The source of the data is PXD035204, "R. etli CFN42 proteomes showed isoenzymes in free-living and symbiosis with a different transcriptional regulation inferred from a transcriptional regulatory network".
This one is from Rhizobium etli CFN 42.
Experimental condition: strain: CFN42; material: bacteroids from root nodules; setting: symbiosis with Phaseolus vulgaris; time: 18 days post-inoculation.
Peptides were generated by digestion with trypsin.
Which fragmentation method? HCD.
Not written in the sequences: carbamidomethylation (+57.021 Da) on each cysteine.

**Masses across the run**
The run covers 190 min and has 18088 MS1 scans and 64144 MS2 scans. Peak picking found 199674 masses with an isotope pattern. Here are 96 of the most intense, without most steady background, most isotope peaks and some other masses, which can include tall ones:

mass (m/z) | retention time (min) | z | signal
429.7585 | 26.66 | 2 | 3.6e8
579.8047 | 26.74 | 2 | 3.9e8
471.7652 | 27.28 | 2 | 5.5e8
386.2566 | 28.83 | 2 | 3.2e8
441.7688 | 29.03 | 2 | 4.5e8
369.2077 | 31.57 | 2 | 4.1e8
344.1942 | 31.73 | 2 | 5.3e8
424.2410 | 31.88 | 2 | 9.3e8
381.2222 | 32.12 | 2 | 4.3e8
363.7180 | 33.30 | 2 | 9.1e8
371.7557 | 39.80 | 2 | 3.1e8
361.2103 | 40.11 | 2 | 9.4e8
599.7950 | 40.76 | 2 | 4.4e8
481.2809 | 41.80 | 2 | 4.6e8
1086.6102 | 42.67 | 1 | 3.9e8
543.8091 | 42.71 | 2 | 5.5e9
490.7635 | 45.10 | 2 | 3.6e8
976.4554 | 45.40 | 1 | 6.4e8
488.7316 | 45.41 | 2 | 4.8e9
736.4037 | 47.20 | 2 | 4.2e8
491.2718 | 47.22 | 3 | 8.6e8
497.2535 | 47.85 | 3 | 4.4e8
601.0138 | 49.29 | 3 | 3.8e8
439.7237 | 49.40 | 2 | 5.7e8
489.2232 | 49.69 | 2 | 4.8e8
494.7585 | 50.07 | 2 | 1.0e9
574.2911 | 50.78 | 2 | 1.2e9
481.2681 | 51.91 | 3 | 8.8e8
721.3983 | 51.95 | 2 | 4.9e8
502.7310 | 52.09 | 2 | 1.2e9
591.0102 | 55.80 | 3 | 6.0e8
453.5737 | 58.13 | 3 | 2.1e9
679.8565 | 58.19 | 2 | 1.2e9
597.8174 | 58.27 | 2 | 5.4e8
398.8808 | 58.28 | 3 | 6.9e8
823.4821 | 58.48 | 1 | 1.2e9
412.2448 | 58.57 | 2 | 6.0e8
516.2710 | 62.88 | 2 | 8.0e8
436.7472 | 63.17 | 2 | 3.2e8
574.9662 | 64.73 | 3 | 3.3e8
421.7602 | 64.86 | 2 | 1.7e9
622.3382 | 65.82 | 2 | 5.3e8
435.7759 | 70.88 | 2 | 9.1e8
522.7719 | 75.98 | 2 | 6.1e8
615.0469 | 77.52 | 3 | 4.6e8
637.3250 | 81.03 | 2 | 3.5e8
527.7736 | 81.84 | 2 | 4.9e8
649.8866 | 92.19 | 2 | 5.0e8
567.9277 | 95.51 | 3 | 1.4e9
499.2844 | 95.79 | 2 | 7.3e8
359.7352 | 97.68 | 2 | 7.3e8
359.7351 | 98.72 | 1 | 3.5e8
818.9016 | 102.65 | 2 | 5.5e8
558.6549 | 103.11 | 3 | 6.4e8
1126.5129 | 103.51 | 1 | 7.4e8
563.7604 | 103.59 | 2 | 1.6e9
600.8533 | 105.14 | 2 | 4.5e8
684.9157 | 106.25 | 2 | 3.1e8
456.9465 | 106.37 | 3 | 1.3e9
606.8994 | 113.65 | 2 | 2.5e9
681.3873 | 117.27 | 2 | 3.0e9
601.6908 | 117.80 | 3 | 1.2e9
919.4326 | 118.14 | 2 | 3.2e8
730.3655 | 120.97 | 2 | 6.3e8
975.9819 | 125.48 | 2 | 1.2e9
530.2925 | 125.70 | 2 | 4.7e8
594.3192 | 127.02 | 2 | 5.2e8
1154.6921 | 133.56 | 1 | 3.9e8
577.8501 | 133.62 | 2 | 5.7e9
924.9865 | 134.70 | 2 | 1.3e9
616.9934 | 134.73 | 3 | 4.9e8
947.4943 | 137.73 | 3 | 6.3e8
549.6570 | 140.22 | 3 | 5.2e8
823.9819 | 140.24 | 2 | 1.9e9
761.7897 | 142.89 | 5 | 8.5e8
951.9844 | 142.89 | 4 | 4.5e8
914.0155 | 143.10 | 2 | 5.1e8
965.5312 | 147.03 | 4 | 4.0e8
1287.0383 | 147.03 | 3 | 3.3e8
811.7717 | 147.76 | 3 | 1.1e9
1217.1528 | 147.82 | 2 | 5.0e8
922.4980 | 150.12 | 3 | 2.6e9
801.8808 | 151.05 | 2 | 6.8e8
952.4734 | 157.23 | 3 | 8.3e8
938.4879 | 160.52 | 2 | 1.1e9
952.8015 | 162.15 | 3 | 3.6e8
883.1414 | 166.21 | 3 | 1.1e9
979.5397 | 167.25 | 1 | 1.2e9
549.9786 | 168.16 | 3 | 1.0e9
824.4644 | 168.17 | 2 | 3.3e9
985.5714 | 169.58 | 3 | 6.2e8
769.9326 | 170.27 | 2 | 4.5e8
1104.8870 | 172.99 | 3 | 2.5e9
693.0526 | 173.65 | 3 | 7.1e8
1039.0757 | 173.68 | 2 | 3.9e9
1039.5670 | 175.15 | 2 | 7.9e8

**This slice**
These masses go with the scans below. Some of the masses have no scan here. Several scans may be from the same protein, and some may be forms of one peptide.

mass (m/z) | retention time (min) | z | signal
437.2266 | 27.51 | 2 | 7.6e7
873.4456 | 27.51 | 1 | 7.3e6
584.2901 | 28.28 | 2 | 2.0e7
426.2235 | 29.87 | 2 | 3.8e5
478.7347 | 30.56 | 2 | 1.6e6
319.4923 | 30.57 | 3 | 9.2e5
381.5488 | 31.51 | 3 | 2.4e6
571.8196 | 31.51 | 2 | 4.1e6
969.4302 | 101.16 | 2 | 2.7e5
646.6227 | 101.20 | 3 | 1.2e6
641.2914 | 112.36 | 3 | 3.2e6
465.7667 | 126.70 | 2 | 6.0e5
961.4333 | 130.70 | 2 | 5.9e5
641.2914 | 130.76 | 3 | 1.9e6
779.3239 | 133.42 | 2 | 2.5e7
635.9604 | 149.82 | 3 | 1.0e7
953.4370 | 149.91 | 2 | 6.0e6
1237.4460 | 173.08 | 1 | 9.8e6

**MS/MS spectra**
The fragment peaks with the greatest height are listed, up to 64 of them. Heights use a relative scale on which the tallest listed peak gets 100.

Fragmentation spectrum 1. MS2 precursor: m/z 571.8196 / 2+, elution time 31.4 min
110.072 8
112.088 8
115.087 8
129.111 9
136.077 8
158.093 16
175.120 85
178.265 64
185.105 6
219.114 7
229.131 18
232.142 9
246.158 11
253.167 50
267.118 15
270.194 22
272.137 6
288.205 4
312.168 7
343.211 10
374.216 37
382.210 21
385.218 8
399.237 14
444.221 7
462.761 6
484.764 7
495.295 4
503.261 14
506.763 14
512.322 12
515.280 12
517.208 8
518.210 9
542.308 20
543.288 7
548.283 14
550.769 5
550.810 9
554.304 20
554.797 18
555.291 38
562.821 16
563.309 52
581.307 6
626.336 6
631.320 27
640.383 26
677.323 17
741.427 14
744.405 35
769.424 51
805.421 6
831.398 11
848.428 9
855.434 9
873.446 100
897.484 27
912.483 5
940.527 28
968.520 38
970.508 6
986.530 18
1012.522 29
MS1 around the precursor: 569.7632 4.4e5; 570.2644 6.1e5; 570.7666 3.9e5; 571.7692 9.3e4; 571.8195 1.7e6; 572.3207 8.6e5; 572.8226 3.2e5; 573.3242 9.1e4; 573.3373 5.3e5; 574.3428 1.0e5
Assignments:
- 175.12: y1+ +R
- 246.16: y2+ +A
- 374.22: y3+ +Q
- 503.26: y4+ +E
- 631.32: y5+ +Q
- 744.41: y6+ +I
- 873.45: y7+ +E
- 515.28: y8++ +R
- 270.19: b2+ +IR
- 399.24: b3+ +E
- 512.32: b4+ +I
- 640.38: b5+ +Q
- 769.42: b6+ +E
- 385.22: b6++
- 897.48: b7+ +Q
- 968.52: b8+ +A
- 484.76: b8++
- 158.09: y1-NH3+
- 229.13: y2-NH3+
- 855.43: y7-H2O+
- 1012.52: y8-NH3+
- 506.76: y8-NH3++
- 253.17: b2-NH3+
- 382.21: b3-NH3+
- 495.30: b4-NH3+
- 741.43: a6+
- 940.53: a8+
- 562.82: parent-H2O++
- 563.31: parent-NH3++
- 112.09: immonium R-NH3
Sequences that fit:
1. IREIQEQAR, 0.99
Protein: Probable phosphoketolase (RHE_CH03442, Q2K4N7)

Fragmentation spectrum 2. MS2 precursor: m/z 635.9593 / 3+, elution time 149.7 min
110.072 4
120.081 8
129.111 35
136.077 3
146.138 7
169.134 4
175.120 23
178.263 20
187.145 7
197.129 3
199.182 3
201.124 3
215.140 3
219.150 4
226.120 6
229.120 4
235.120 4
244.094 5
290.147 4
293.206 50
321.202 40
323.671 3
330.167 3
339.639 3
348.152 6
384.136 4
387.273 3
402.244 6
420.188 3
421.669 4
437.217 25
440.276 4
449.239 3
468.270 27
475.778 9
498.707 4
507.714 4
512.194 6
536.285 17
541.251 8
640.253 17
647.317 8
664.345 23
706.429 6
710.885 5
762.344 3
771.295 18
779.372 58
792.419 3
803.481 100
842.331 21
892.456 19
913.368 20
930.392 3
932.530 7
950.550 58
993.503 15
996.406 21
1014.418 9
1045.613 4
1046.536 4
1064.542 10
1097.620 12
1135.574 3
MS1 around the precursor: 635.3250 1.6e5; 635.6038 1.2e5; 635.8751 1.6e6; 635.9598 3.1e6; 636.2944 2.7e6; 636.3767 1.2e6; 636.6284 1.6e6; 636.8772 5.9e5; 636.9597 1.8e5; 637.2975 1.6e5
Assignments:
- 175.12: y1+ +R
- 290.15: y2+ +D
- 437.22: y3+ +F
- 536.29: y4+ +V
- 664.35: y5+ +Q
- 779.37: y6+ +D
- 892.46: y7+ +L
- 993.50: y8+ +T
- 1064.54: y9+ +A
- 1135.57: y10+ +A
- 384.14: b3+ +DMH
- 512.19: b4+ +Q
- 640.25: b5+ +Q
- 771.30: b6+ +M
- 842.33: b7+ +A
- 421.67: b7++
- 913.37: b8+ +A
- 1014.42: b9+ +T
- 507.71: b9++
- 420.19: y3-NH3+
- 647.32: y5-NH3+
- 323.67: y5-H2O++
- 762.34: y6-NH3+
- 1046.54: y9-H2O+
- 996.41: b9-H2O+
- 498.71: b9-H2O++
- 187.15: int(TL-CO)
- 197.13: int(TL-H2O)
- 201.12: int(LD-CO)
- 215.14: int(TL)
- 229.12: int(LD)
- 244.09: int(DQ)
- 330.17: int(TLD)
- 110.07: immonium H
- 120.08: immonium F
Sequences that fit:
1. DMHQQMAATLDQVFDR, 0.99
Protein: Probable phosphoketolase (RHE_CH03442, Q2K4N7)

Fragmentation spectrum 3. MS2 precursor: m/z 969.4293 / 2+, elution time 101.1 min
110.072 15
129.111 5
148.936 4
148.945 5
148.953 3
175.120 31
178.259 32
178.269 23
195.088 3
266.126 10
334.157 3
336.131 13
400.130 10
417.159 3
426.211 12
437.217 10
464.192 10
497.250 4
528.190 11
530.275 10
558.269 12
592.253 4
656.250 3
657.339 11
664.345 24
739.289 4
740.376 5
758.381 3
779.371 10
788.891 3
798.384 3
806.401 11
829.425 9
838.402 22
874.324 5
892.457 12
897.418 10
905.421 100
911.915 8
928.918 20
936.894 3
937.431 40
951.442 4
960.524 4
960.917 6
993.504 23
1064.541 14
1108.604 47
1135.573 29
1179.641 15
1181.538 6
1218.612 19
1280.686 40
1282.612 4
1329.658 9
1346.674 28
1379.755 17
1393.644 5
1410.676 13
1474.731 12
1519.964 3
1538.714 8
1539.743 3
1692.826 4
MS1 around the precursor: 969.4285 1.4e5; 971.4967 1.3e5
Compared with scan 2, the neutral mass is about 31.99 Da heavier. The peaks in common include scan 2's y1+, y3+, y5+, y6+, y7+, y8+, y9+ and y10+. Shifted by that mass: scan 2's b7+ to 874.32.
Assignments:
- 175.12: y1+ +R
- 437.22: y3+ +FD
- 664.35: y5+ +QV
- 779.37: y6+ +D
- 892.46: y7+ +L
- 993.50: y8+ +T
- 497.25: y8++
- 1064.54: y9+ +A
- 1135.57: y10+ +A
- 1282.61: y11+ +M(ox)
- 1410.68: y12+ +Q
- 838.40: y14++ +HQ
- 911.92: y15++ +M(ox)
- 400.13: b3+ +DM(ox)H
- 528.19: b4+ +Q
- 656.25: b5+ +Q
- 874.32: b7+ +M(ox)A
- 1218.61: y11-CH4SO+
- 1346.67: y12-CH4SO+
- 1393.64: y12-NH3+
- 1474.73: y13-CH4SO+
- 806.40: y14-CH4SO++
- 336.13: b3-CH4SO+
- 464.19: b4-CH4SO+
- 592.25: b5-CH4SO+
- 739.29: b6-CH4SO+
- 937.43: parent-CH4SO++
- 960.92: parent-NH3++
- 110.07: immonium H
Sequences that fit:
1. DM(ox)HQQM(ox)AATLDQVFDR, 0.99
Protein: Probable phosphoketolase (RHE_CH03442, Q2K4N7)

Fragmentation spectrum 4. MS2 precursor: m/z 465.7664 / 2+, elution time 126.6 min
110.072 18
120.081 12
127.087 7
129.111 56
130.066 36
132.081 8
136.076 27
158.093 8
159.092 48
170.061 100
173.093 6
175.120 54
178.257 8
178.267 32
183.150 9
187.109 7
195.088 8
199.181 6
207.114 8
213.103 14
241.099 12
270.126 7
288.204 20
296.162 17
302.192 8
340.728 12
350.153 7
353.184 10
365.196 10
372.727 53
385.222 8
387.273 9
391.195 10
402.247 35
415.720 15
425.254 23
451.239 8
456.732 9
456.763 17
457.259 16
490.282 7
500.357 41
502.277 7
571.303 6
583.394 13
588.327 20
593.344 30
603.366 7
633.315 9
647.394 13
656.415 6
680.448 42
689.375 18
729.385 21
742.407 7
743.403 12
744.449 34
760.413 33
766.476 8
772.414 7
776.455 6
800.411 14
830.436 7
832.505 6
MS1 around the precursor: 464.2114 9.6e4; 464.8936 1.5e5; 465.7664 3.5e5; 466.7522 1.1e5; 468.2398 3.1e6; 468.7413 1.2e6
Assignments:
- 175.12: y1+ +R
- 288.20: y2+ +L
- 387.27: y3+ +V
- 500.36: y4+ +I
- 647.39: y5+ +M(ox)
- 744.45: y6+ +P
- 372.73: y6++
- 158.09: y1-NH3+
- 583.39: y5-CH4SO+
- 680.45: y6-CH4SO+
- 340.73: y6-CH4SO++
- 456.76: parent-H2O++
- 457.26: parent-NH3++
- 159.09: immonium W
Sequences that fit:
1. WPM(ox)IVLR, 0.99
Protein: Probable phosphoketolase (RHE_CH03442, Q2K4N7)

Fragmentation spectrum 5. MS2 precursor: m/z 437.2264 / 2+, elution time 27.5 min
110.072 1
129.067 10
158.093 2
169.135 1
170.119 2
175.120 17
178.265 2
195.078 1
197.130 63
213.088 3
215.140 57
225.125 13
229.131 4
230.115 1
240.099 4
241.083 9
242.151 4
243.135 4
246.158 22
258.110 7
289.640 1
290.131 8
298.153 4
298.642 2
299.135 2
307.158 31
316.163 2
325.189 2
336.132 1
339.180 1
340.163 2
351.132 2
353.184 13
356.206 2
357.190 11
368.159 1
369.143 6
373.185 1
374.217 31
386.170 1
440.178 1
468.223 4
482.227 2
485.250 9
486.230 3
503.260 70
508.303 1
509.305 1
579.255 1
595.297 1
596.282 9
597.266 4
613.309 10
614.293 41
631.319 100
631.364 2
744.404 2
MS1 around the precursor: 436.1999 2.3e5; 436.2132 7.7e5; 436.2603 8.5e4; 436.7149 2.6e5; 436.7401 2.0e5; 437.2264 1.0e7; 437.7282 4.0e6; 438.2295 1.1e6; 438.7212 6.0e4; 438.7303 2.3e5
Relative to scan 1, the neutral mass is about 269.19 Da lighter. The peaks in common include that scan's y1+, y2+, y3+, y4+, y5+ and y6+. Shifted by that mass: that scan's b4+ to 243.14 (b2+ here).
Assignments:
- 175.12: y1+ +R
- 246.16: y2+ +A
- 374.22: y3+ +Q
- 503.26: y4+ +E
- 631.32: y5+ +Q
- 316.16: y5++
- 744.40: y6+ +I
- 243.14: b2+ +EI
- 158.09: y1-NH3+
- 229.13: y2-NH3+
- 356.21: y3-H2O+
- 357.19: y3-NH3+
- 485.25: y4-H2O+
- 486.23: y4-NH3+
- 613.31: y5-H2O+
- 614.29: y5-NH3+
- 307.16: y5-H2O++
- 225.13: b2-H2O+
- 353.18: b3-H2O+
- 482.23: b4-H2O+
- 215.14: a2+
- 230.12: int(QE-CO)
- 240.10: int(QE-H2O)
- 242.15: int(IQ)
- 258.11: int(QE)
- 368.16: int(QEQ-H2O)
- 386.17: int(QEQ)
Sequences that fit:
1. EIQEQAR, 0.99
Protein: Probable phosphoketolase (RHE_CH03442, Q2K4N7)

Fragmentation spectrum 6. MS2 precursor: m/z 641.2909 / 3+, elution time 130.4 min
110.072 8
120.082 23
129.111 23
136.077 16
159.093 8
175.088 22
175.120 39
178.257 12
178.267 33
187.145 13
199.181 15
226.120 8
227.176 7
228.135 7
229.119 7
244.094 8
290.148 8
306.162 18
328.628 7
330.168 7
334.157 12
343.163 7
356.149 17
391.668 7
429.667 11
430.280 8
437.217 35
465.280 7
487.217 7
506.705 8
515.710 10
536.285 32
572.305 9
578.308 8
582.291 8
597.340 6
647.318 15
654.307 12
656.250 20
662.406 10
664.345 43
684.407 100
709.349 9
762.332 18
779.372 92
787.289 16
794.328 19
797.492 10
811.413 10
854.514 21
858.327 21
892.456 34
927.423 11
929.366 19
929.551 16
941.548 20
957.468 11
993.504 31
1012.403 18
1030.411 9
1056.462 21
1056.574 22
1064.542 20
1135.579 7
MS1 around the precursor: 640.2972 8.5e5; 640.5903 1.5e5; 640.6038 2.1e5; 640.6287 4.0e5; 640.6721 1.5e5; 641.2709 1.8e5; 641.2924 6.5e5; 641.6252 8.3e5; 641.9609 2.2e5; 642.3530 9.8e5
Against scan 3, the neutral mass is about 15.99 Da lighter. Shared peaks include scan 3's y1+, y3+, y5+, y6+, y7+, y8+, y9+ and y10+. Moved by the same mass: that scan's b7+ to 858.33.
Assignments:
- 175.12: y1+ +R
- 290.15: y2+ +D
- 437.22: y3+ +F
- 536.29: y4+ +V
- 664.35: y5+ +Q
- 779.37: y6+ +D
- 892.46: y7+ +L
- 993.50: y8+ +T
- 1064.54: y9+ +A
- 1135.58: y10+ +A
- 656.25: b5+
- 328.63: b5++
- 787.29: b6+ +M
- 858.33: b7+ +A
- 429.67: b7++
- 929.37: b8+ +A
- 1030.41: b9+ +T
- 515.71: b9++
- 647.32: y5-NH3+
- 794.33: b7-CH4SO+
- 1012.40: b9-H2O+
- 506.71: b9-H2O++
- 228.14: int(QV)
- 229.12: int(LD)
- 244.09: int(DQ)
- 330.17: int(TLD)
- 343.16: int(DQV)
- 110.07: immonium H
- 120.08: immonium F
Sequences that fit:
1. DM(ox)HQQMAATLDQVFDR, 0.98
Protein: Probable phosphoketolase (RHE_CH03442, Q2K4N7)

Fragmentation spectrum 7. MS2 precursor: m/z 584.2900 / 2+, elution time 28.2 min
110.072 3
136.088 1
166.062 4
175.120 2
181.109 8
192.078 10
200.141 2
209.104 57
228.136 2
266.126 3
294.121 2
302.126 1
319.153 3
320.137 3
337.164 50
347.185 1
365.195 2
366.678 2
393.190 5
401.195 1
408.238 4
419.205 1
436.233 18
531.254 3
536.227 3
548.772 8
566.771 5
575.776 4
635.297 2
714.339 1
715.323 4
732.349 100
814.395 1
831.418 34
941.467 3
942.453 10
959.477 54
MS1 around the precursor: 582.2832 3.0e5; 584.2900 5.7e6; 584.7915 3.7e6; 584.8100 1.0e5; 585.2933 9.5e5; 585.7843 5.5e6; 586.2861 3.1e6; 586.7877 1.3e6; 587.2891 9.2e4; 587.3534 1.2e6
Assignments:
- 175.12: y1+ +R
- 536.23: y4+ +SNC
- 635.30: y5+ +V
- 732.35: y6+ +P
- 366.68: y6++
- 831.42: y7+ +V
- 959.48: y8+ +Q
- 548.77: y9++ +H
- 209.10: b2+ +AH
- 337.16: b3+ +Q
- 436.23: b4+ +V
- 714.34: y6-H2O+
- 715.32: y6-NH3+
- 814.40: y7-NH3+
- 941.47: y8-H2O+
- 942.45: y8-NH3+
- 319.15: b3-H2O+
- 320.14: b3-NH3+
- 419.21: b4-NH3+
- 181.11: a2+
- 408.24: a4+
- 575.78: parent-NH3++
- 200.14: int(QV-CO)
- 228.14: int(QV)
- 266.13: int(HQ)
- 365.20: int(HQV)
- 110.07: immonium H
Sequences that fit:
1. AHQVPVSNCR, 0.99
Protein: Probable phosphoketolase (RHE_CH03442, Q2K4N7)

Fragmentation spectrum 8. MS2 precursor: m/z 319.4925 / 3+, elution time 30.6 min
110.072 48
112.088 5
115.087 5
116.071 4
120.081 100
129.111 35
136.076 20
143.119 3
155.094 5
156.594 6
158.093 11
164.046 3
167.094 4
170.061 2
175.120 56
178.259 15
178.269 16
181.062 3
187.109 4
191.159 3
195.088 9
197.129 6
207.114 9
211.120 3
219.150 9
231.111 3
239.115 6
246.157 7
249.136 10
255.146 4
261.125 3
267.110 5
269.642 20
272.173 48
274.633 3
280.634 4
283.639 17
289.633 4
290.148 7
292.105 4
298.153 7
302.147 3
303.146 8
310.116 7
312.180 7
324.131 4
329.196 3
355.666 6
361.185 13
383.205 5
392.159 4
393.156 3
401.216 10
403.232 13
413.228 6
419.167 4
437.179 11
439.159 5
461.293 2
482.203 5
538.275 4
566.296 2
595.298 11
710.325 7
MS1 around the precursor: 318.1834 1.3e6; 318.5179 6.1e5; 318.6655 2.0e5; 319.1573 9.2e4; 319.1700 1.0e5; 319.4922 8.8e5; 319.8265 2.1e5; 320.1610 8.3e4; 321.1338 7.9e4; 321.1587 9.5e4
Assignments:
- 175.12: y1+ +R
- 272.17: y2+ +P
- 401.22: y3+ +E
- 538.28: y4+ +H
- 269.64: y4++
- 595.30: y5+ +G
- 298.15: y5++
- 710.33: y6+ +D
- 355.67: y6++
- 158.09: y1-NH3+
- 255.15: y2-NH3+
- 383.21: y3-H2O+
- 261.13: y4-NH3++
- 219.15: a2+
- 167.09: int(GH-CO)
- 195.09: int(GH)
- 239.12: int(HE-CO)
- 267.11: int(HE)
- 310.12: int(DGH)
- 324.13: int(GHE)
- 439.16: int(DGHE)
- 110.07: immonium H
- 112.09: immonium R-NH3
- 120.08: immonium F
Sequences that fit:
1. FVDGHEPR, 0.99
Protein: Probable phosphoketolase (RHE_CH03442, Q2K4N7)

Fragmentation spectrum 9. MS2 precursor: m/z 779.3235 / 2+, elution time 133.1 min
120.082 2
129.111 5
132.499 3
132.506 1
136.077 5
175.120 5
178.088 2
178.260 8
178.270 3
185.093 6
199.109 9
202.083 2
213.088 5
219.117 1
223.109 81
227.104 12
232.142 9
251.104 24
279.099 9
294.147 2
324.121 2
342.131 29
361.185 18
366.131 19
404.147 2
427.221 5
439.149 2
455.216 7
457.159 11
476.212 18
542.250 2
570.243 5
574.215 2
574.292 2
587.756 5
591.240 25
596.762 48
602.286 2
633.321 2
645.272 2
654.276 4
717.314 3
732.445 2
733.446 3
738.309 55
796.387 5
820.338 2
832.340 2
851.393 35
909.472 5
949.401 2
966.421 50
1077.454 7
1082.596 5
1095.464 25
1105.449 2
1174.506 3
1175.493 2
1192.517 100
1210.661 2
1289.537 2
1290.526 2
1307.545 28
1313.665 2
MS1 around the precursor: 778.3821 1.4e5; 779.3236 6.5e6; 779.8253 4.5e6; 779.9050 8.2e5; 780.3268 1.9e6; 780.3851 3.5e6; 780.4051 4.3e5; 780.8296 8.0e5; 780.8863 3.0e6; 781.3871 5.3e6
Assignments:
- 175.12: y1+ +R
- 232.14: y2+ +G
- 361.19: y3+ +E
- 476.21: y4+ +D
- 591.24: y5+ +D
- 738.31: y6+ +F
- 851.39: y7+ +L
- 966.42: y8+ +D
- 1095.46: y9+ +E
- 1192.52: y10+ +P
- 596.76: y10++
- 1307.55: y11+ +D
- 654.28: y11++
- 251.10: b2+ +SY
- 366.13: b3+ +D
- 820.34: b7+
- 1077.45: y9-H2O+
- 1174.51: y10-H2O+
- 1175.49: y10-NH3+
- 587.76: y10-H2O++
- 1289.54: y11-H2O+
- 1290.53: y11-NH3+
- 645.27: y11-H2O++
- 574.22: b5-H2O+
- 949.40: b8-H2O+
- 223.11: a2+
- 185.09: int(DP-CO)
- 199.11: int(PE-CO)
- 213.09: int(DP)
- 227.10: int(PE)
- 279.10: int(YD)
- 324.12: int(DPE-H2O)
- 342.13: int(DPE)
- 455.22: int(PEDL)
- 457.16: int(DPED)
- 602.29: int(PEDLF)
- 717.31: int(PEDLFD)
- 120.08: immonium F
- 136.08: immonium Y
Sequences that fit:
1. SYDPEDLFDDEGR, 0.99
Protein: Probable phosphoketolase (RHE_CH03442, Q2K4N7)

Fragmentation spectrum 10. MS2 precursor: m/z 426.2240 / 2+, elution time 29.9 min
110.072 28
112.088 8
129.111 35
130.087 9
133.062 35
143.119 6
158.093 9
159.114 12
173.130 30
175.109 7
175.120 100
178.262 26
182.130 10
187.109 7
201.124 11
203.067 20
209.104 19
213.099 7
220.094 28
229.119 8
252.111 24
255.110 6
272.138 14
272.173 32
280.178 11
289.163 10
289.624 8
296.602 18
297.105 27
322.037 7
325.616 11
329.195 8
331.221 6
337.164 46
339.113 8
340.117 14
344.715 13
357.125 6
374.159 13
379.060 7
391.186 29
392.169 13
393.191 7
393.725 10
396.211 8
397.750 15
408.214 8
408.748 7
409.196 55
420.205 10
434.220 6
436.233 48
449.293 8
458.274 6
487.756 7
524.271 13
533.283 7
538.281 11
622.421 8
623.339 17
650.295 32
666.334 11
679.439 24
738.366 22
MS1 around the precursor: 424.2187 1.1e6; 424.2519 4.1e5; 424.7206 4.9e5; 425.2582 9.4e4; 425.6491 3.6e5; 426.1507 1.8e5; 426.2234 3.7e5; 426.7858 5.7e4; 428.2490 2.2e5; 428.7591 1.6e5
Relative to scan 7, this peptide measures about 316.13 Da lighter. Shared peaks include that scan's b2+, b3+ and b4+. Moved by the same mass: scan 7's y4+ to 220.09 (y2+ here).
Assignments:
- 133.06: y1+ +N
- 220.09: y2+ +S
- 209.10: b2+ +AH
- 337.16: b3+ +Q
- 436.23: b4+ +V
- 533.28: b5+ +P
- 203.07: y2-NH3+
- 110.07: immonium H
Sequences that fit:
1. AHQVPVSN, 0.99
Protein: Probable phosphoketolase (RHE_CH03442, Q2K4N7)

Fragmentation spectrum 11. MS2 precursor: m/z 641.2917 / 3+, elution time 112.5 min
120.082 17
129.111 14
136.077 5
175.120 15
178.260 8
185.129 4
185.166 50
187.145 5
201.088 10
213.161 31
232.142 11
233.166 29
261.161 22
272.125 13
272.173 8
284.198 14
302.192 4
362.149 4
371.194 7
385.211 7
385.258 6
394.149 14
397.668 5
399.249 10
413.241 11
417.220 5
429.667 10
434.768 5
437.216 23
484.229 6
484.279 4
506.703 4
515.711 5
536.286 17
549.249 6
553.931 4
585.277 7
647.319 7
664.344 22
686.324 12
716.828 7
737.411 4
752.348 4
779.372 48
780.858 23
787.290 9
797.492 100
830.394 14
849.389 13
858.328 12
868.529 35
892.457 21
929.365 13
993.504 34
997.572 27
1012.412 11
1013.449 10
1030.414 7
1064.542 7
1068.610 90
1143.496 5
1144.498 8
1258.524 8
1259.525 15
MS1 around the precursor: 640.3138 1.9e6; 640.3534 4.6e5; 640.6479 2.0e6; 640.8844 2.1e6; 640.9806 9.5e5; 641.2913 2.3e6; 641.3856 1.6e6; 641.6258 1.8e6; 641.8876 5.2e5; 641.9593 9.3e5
The same precursor as scan 6, but 18 min earlier. Recurring here: that scan's y1+, y3+, y4+, y5+, y6+, y7+, y8+ and y9+.
Assignments:
- 175.12: y1+ +R
- 437.22: y3+ +FD
- 536.29: y4+ +V
- 664.34: y5+ +Q
- 779.37: y6+ +D
- 892.46: y7+ +L
- 993.50: y8+ +T
- 1064.54: y9+ +A
- 787.29: b6+
- 394.15: b6++
- 858.33: b7+ +A
- 429.67: b7++
- 929.37: b8+ +A
- 1030.41: b9+ +T
- 515.71: b9++
- 1143.50: b10+ +L
- 1258.52: b11+ +D
- 647.32: y5-NH3+
- 1012.41: b9-H2O+
- 506.70: b9-H2O++
- 120.08: immonium F
Sequences that fit:
1. DM(ox)HQQMAATLDQVFDR, 0.60
2. DMHQQM(ox)AATLDQVFDR, 0.35
Protein: Probable phosphoketolase (RHE_CH03442, Q2K4N7)
Probably mixed in: VIAEAPTTILPR, charge 2, m/z 640.88; its peaks: b2+ 213.16, y2+ 272.17, b3+ 284.20, y3+ 385.26, b4+ 413.24, b5+ 484.28, y7+ 797.49, y8+ 868.53, y9+ 997.57, y10+ 1068.61

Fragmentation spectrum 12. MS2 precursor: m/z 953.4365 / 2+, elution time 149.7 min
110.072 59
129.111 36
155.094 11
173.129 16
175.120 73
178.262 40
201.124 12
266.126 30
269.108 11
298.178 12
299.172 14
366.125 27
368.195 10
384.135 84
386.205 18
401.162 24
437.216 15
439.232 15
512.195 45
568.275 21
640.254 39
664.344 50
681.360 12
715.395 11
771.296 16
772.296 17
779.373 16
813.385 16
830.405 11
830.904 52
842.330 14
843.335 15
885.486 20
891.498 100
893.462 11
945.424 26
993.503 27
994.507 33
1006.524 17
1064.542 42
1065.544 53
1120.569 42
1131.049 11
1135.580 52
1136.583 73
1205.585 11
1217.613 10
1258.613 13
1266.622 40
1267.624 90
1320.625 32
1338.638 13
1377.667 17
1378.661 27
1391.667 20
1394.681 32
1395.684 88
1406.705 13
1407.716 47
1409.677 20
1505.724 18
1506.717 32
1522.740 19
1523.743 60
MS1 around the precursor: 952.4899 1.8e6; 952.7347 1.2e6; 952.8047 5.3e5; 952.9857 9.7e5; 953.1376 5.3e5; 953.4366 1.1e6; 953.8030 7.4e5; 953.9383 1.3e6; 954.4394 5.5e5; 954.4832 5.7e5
The same neutral mass as scan 2, in a different charge state and at about the same time. Shared peaks include that scan's b7+, y1+, y3+, y5+, y6+, y8+, y9+ and y10+.
Assignments:
- 175.12: y1+ +R
- 437.22: y3+ +FD
- 664.34: y5+ +QV
- 779.37: y6+ +D
- 993.50: y8+ +TL
- 1064.54: y9+ +A
- 1135.58: y10+ +A
- 1266.62: y11+ +M
- 1394.68: y12+ +Q
- 1522.74: y13+ +Q
- 830.41: y14++ +H
- 384.14: b3+ +DMH
- 512.20: b4+ +Q
- 640.25: b5+ +Q
- 771.30: b6+ +M
- 842.33: b7+ +A
- 1505.72: y13-NH3+
- 366.13: b3-H2O+
- 110.07: immonium H
- 994.51: y8+ 13C
- 1065.54: y9+ 13C
- 1506.72: y13-NH3+ 13C
Sequences that fit:
1. DMHQQMAATLDQVFDR, 0.99
Protein: Probable phosphoketolase (RHE_CH03442, Q2K4N7)

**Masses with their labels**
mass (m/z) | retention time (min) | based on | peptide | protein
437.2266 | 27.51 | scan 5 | EIQEQAR | Probable phosphoketolase (Q2K4N7)
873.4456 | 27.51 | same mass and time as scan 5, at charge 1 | EIQEQAR | Probable phosphoketolase (Q2K4N7)
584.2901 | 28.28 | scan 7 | AHQVPVSNCR | Probable phosphoketolase (Q2K4N7)
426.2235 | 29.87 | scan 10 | AHQVPVSN | Probable phosphoketolase (Q2K4N7)
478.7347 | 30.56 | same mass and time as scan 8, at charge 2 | FVDGHEPR | Probable phosphoketolase (Q2K4N7)
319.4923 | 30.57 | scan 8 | FVDGHEPR | Probable phosphoketolase (Q2K4N7)
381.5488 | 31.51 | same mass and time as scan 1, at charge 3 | IREIQEQAR | Probable phosphoketolase (Q2K4N7)
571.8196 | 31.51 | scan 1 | IREIQEQAR | Probable phosphoketolase (Q2K4N7)
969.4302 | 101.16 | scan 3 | DM(ox)HQQM(ox)AATLDQVFDR | Probable phosphoketolase (Q2K4N7)
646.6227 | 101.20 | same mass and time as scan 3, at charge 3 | DM(ox)HQQM(ox)AATLDQVFDR | Probable phosphoketolase (Q2K4N7)
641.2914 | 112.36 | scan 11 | DM(ox)HQQMAATLDQVFDR (site uncertain) | Probable phosphoketolase (Q2K4N7)
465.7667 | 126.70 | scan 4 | WPM(ox)IVLR | Probable phosphoketolase (Q2K4N7)
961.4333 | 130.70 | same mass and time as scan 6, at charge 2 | DM(ox)HQQMAATLDQVFDR | Probable phosphoketolase (Q2K4N7)
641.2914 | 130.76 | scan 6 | DM(ox)HQQMAATLDQVFDR | Probable phosphoketolase (Q2K4N7)
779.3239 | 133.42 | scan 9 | SYDPEDLFDDEGR | Probable phosphoketolase (Q2K4N7)
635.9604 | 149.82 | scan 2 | DMHQQMAATLDQVFDR | Probable phosphoketolase (Q2K4N7)
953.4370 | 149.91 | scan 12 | DMHQQMAATLDQVFDR | Probable phosphoketolase (Q2K4N7)
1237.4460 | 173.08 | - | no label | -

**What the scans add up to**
- Scans 1, 2, 3, 4, 5, 6, 7, 8, 9, 10, 11 and 12: 8 peptides of Probable phosphoketolase (RHE_CH03442, Q2K4N7). These scans cover residues 240-272, 283-289, 311-320 and 335-347 of its 795 residues.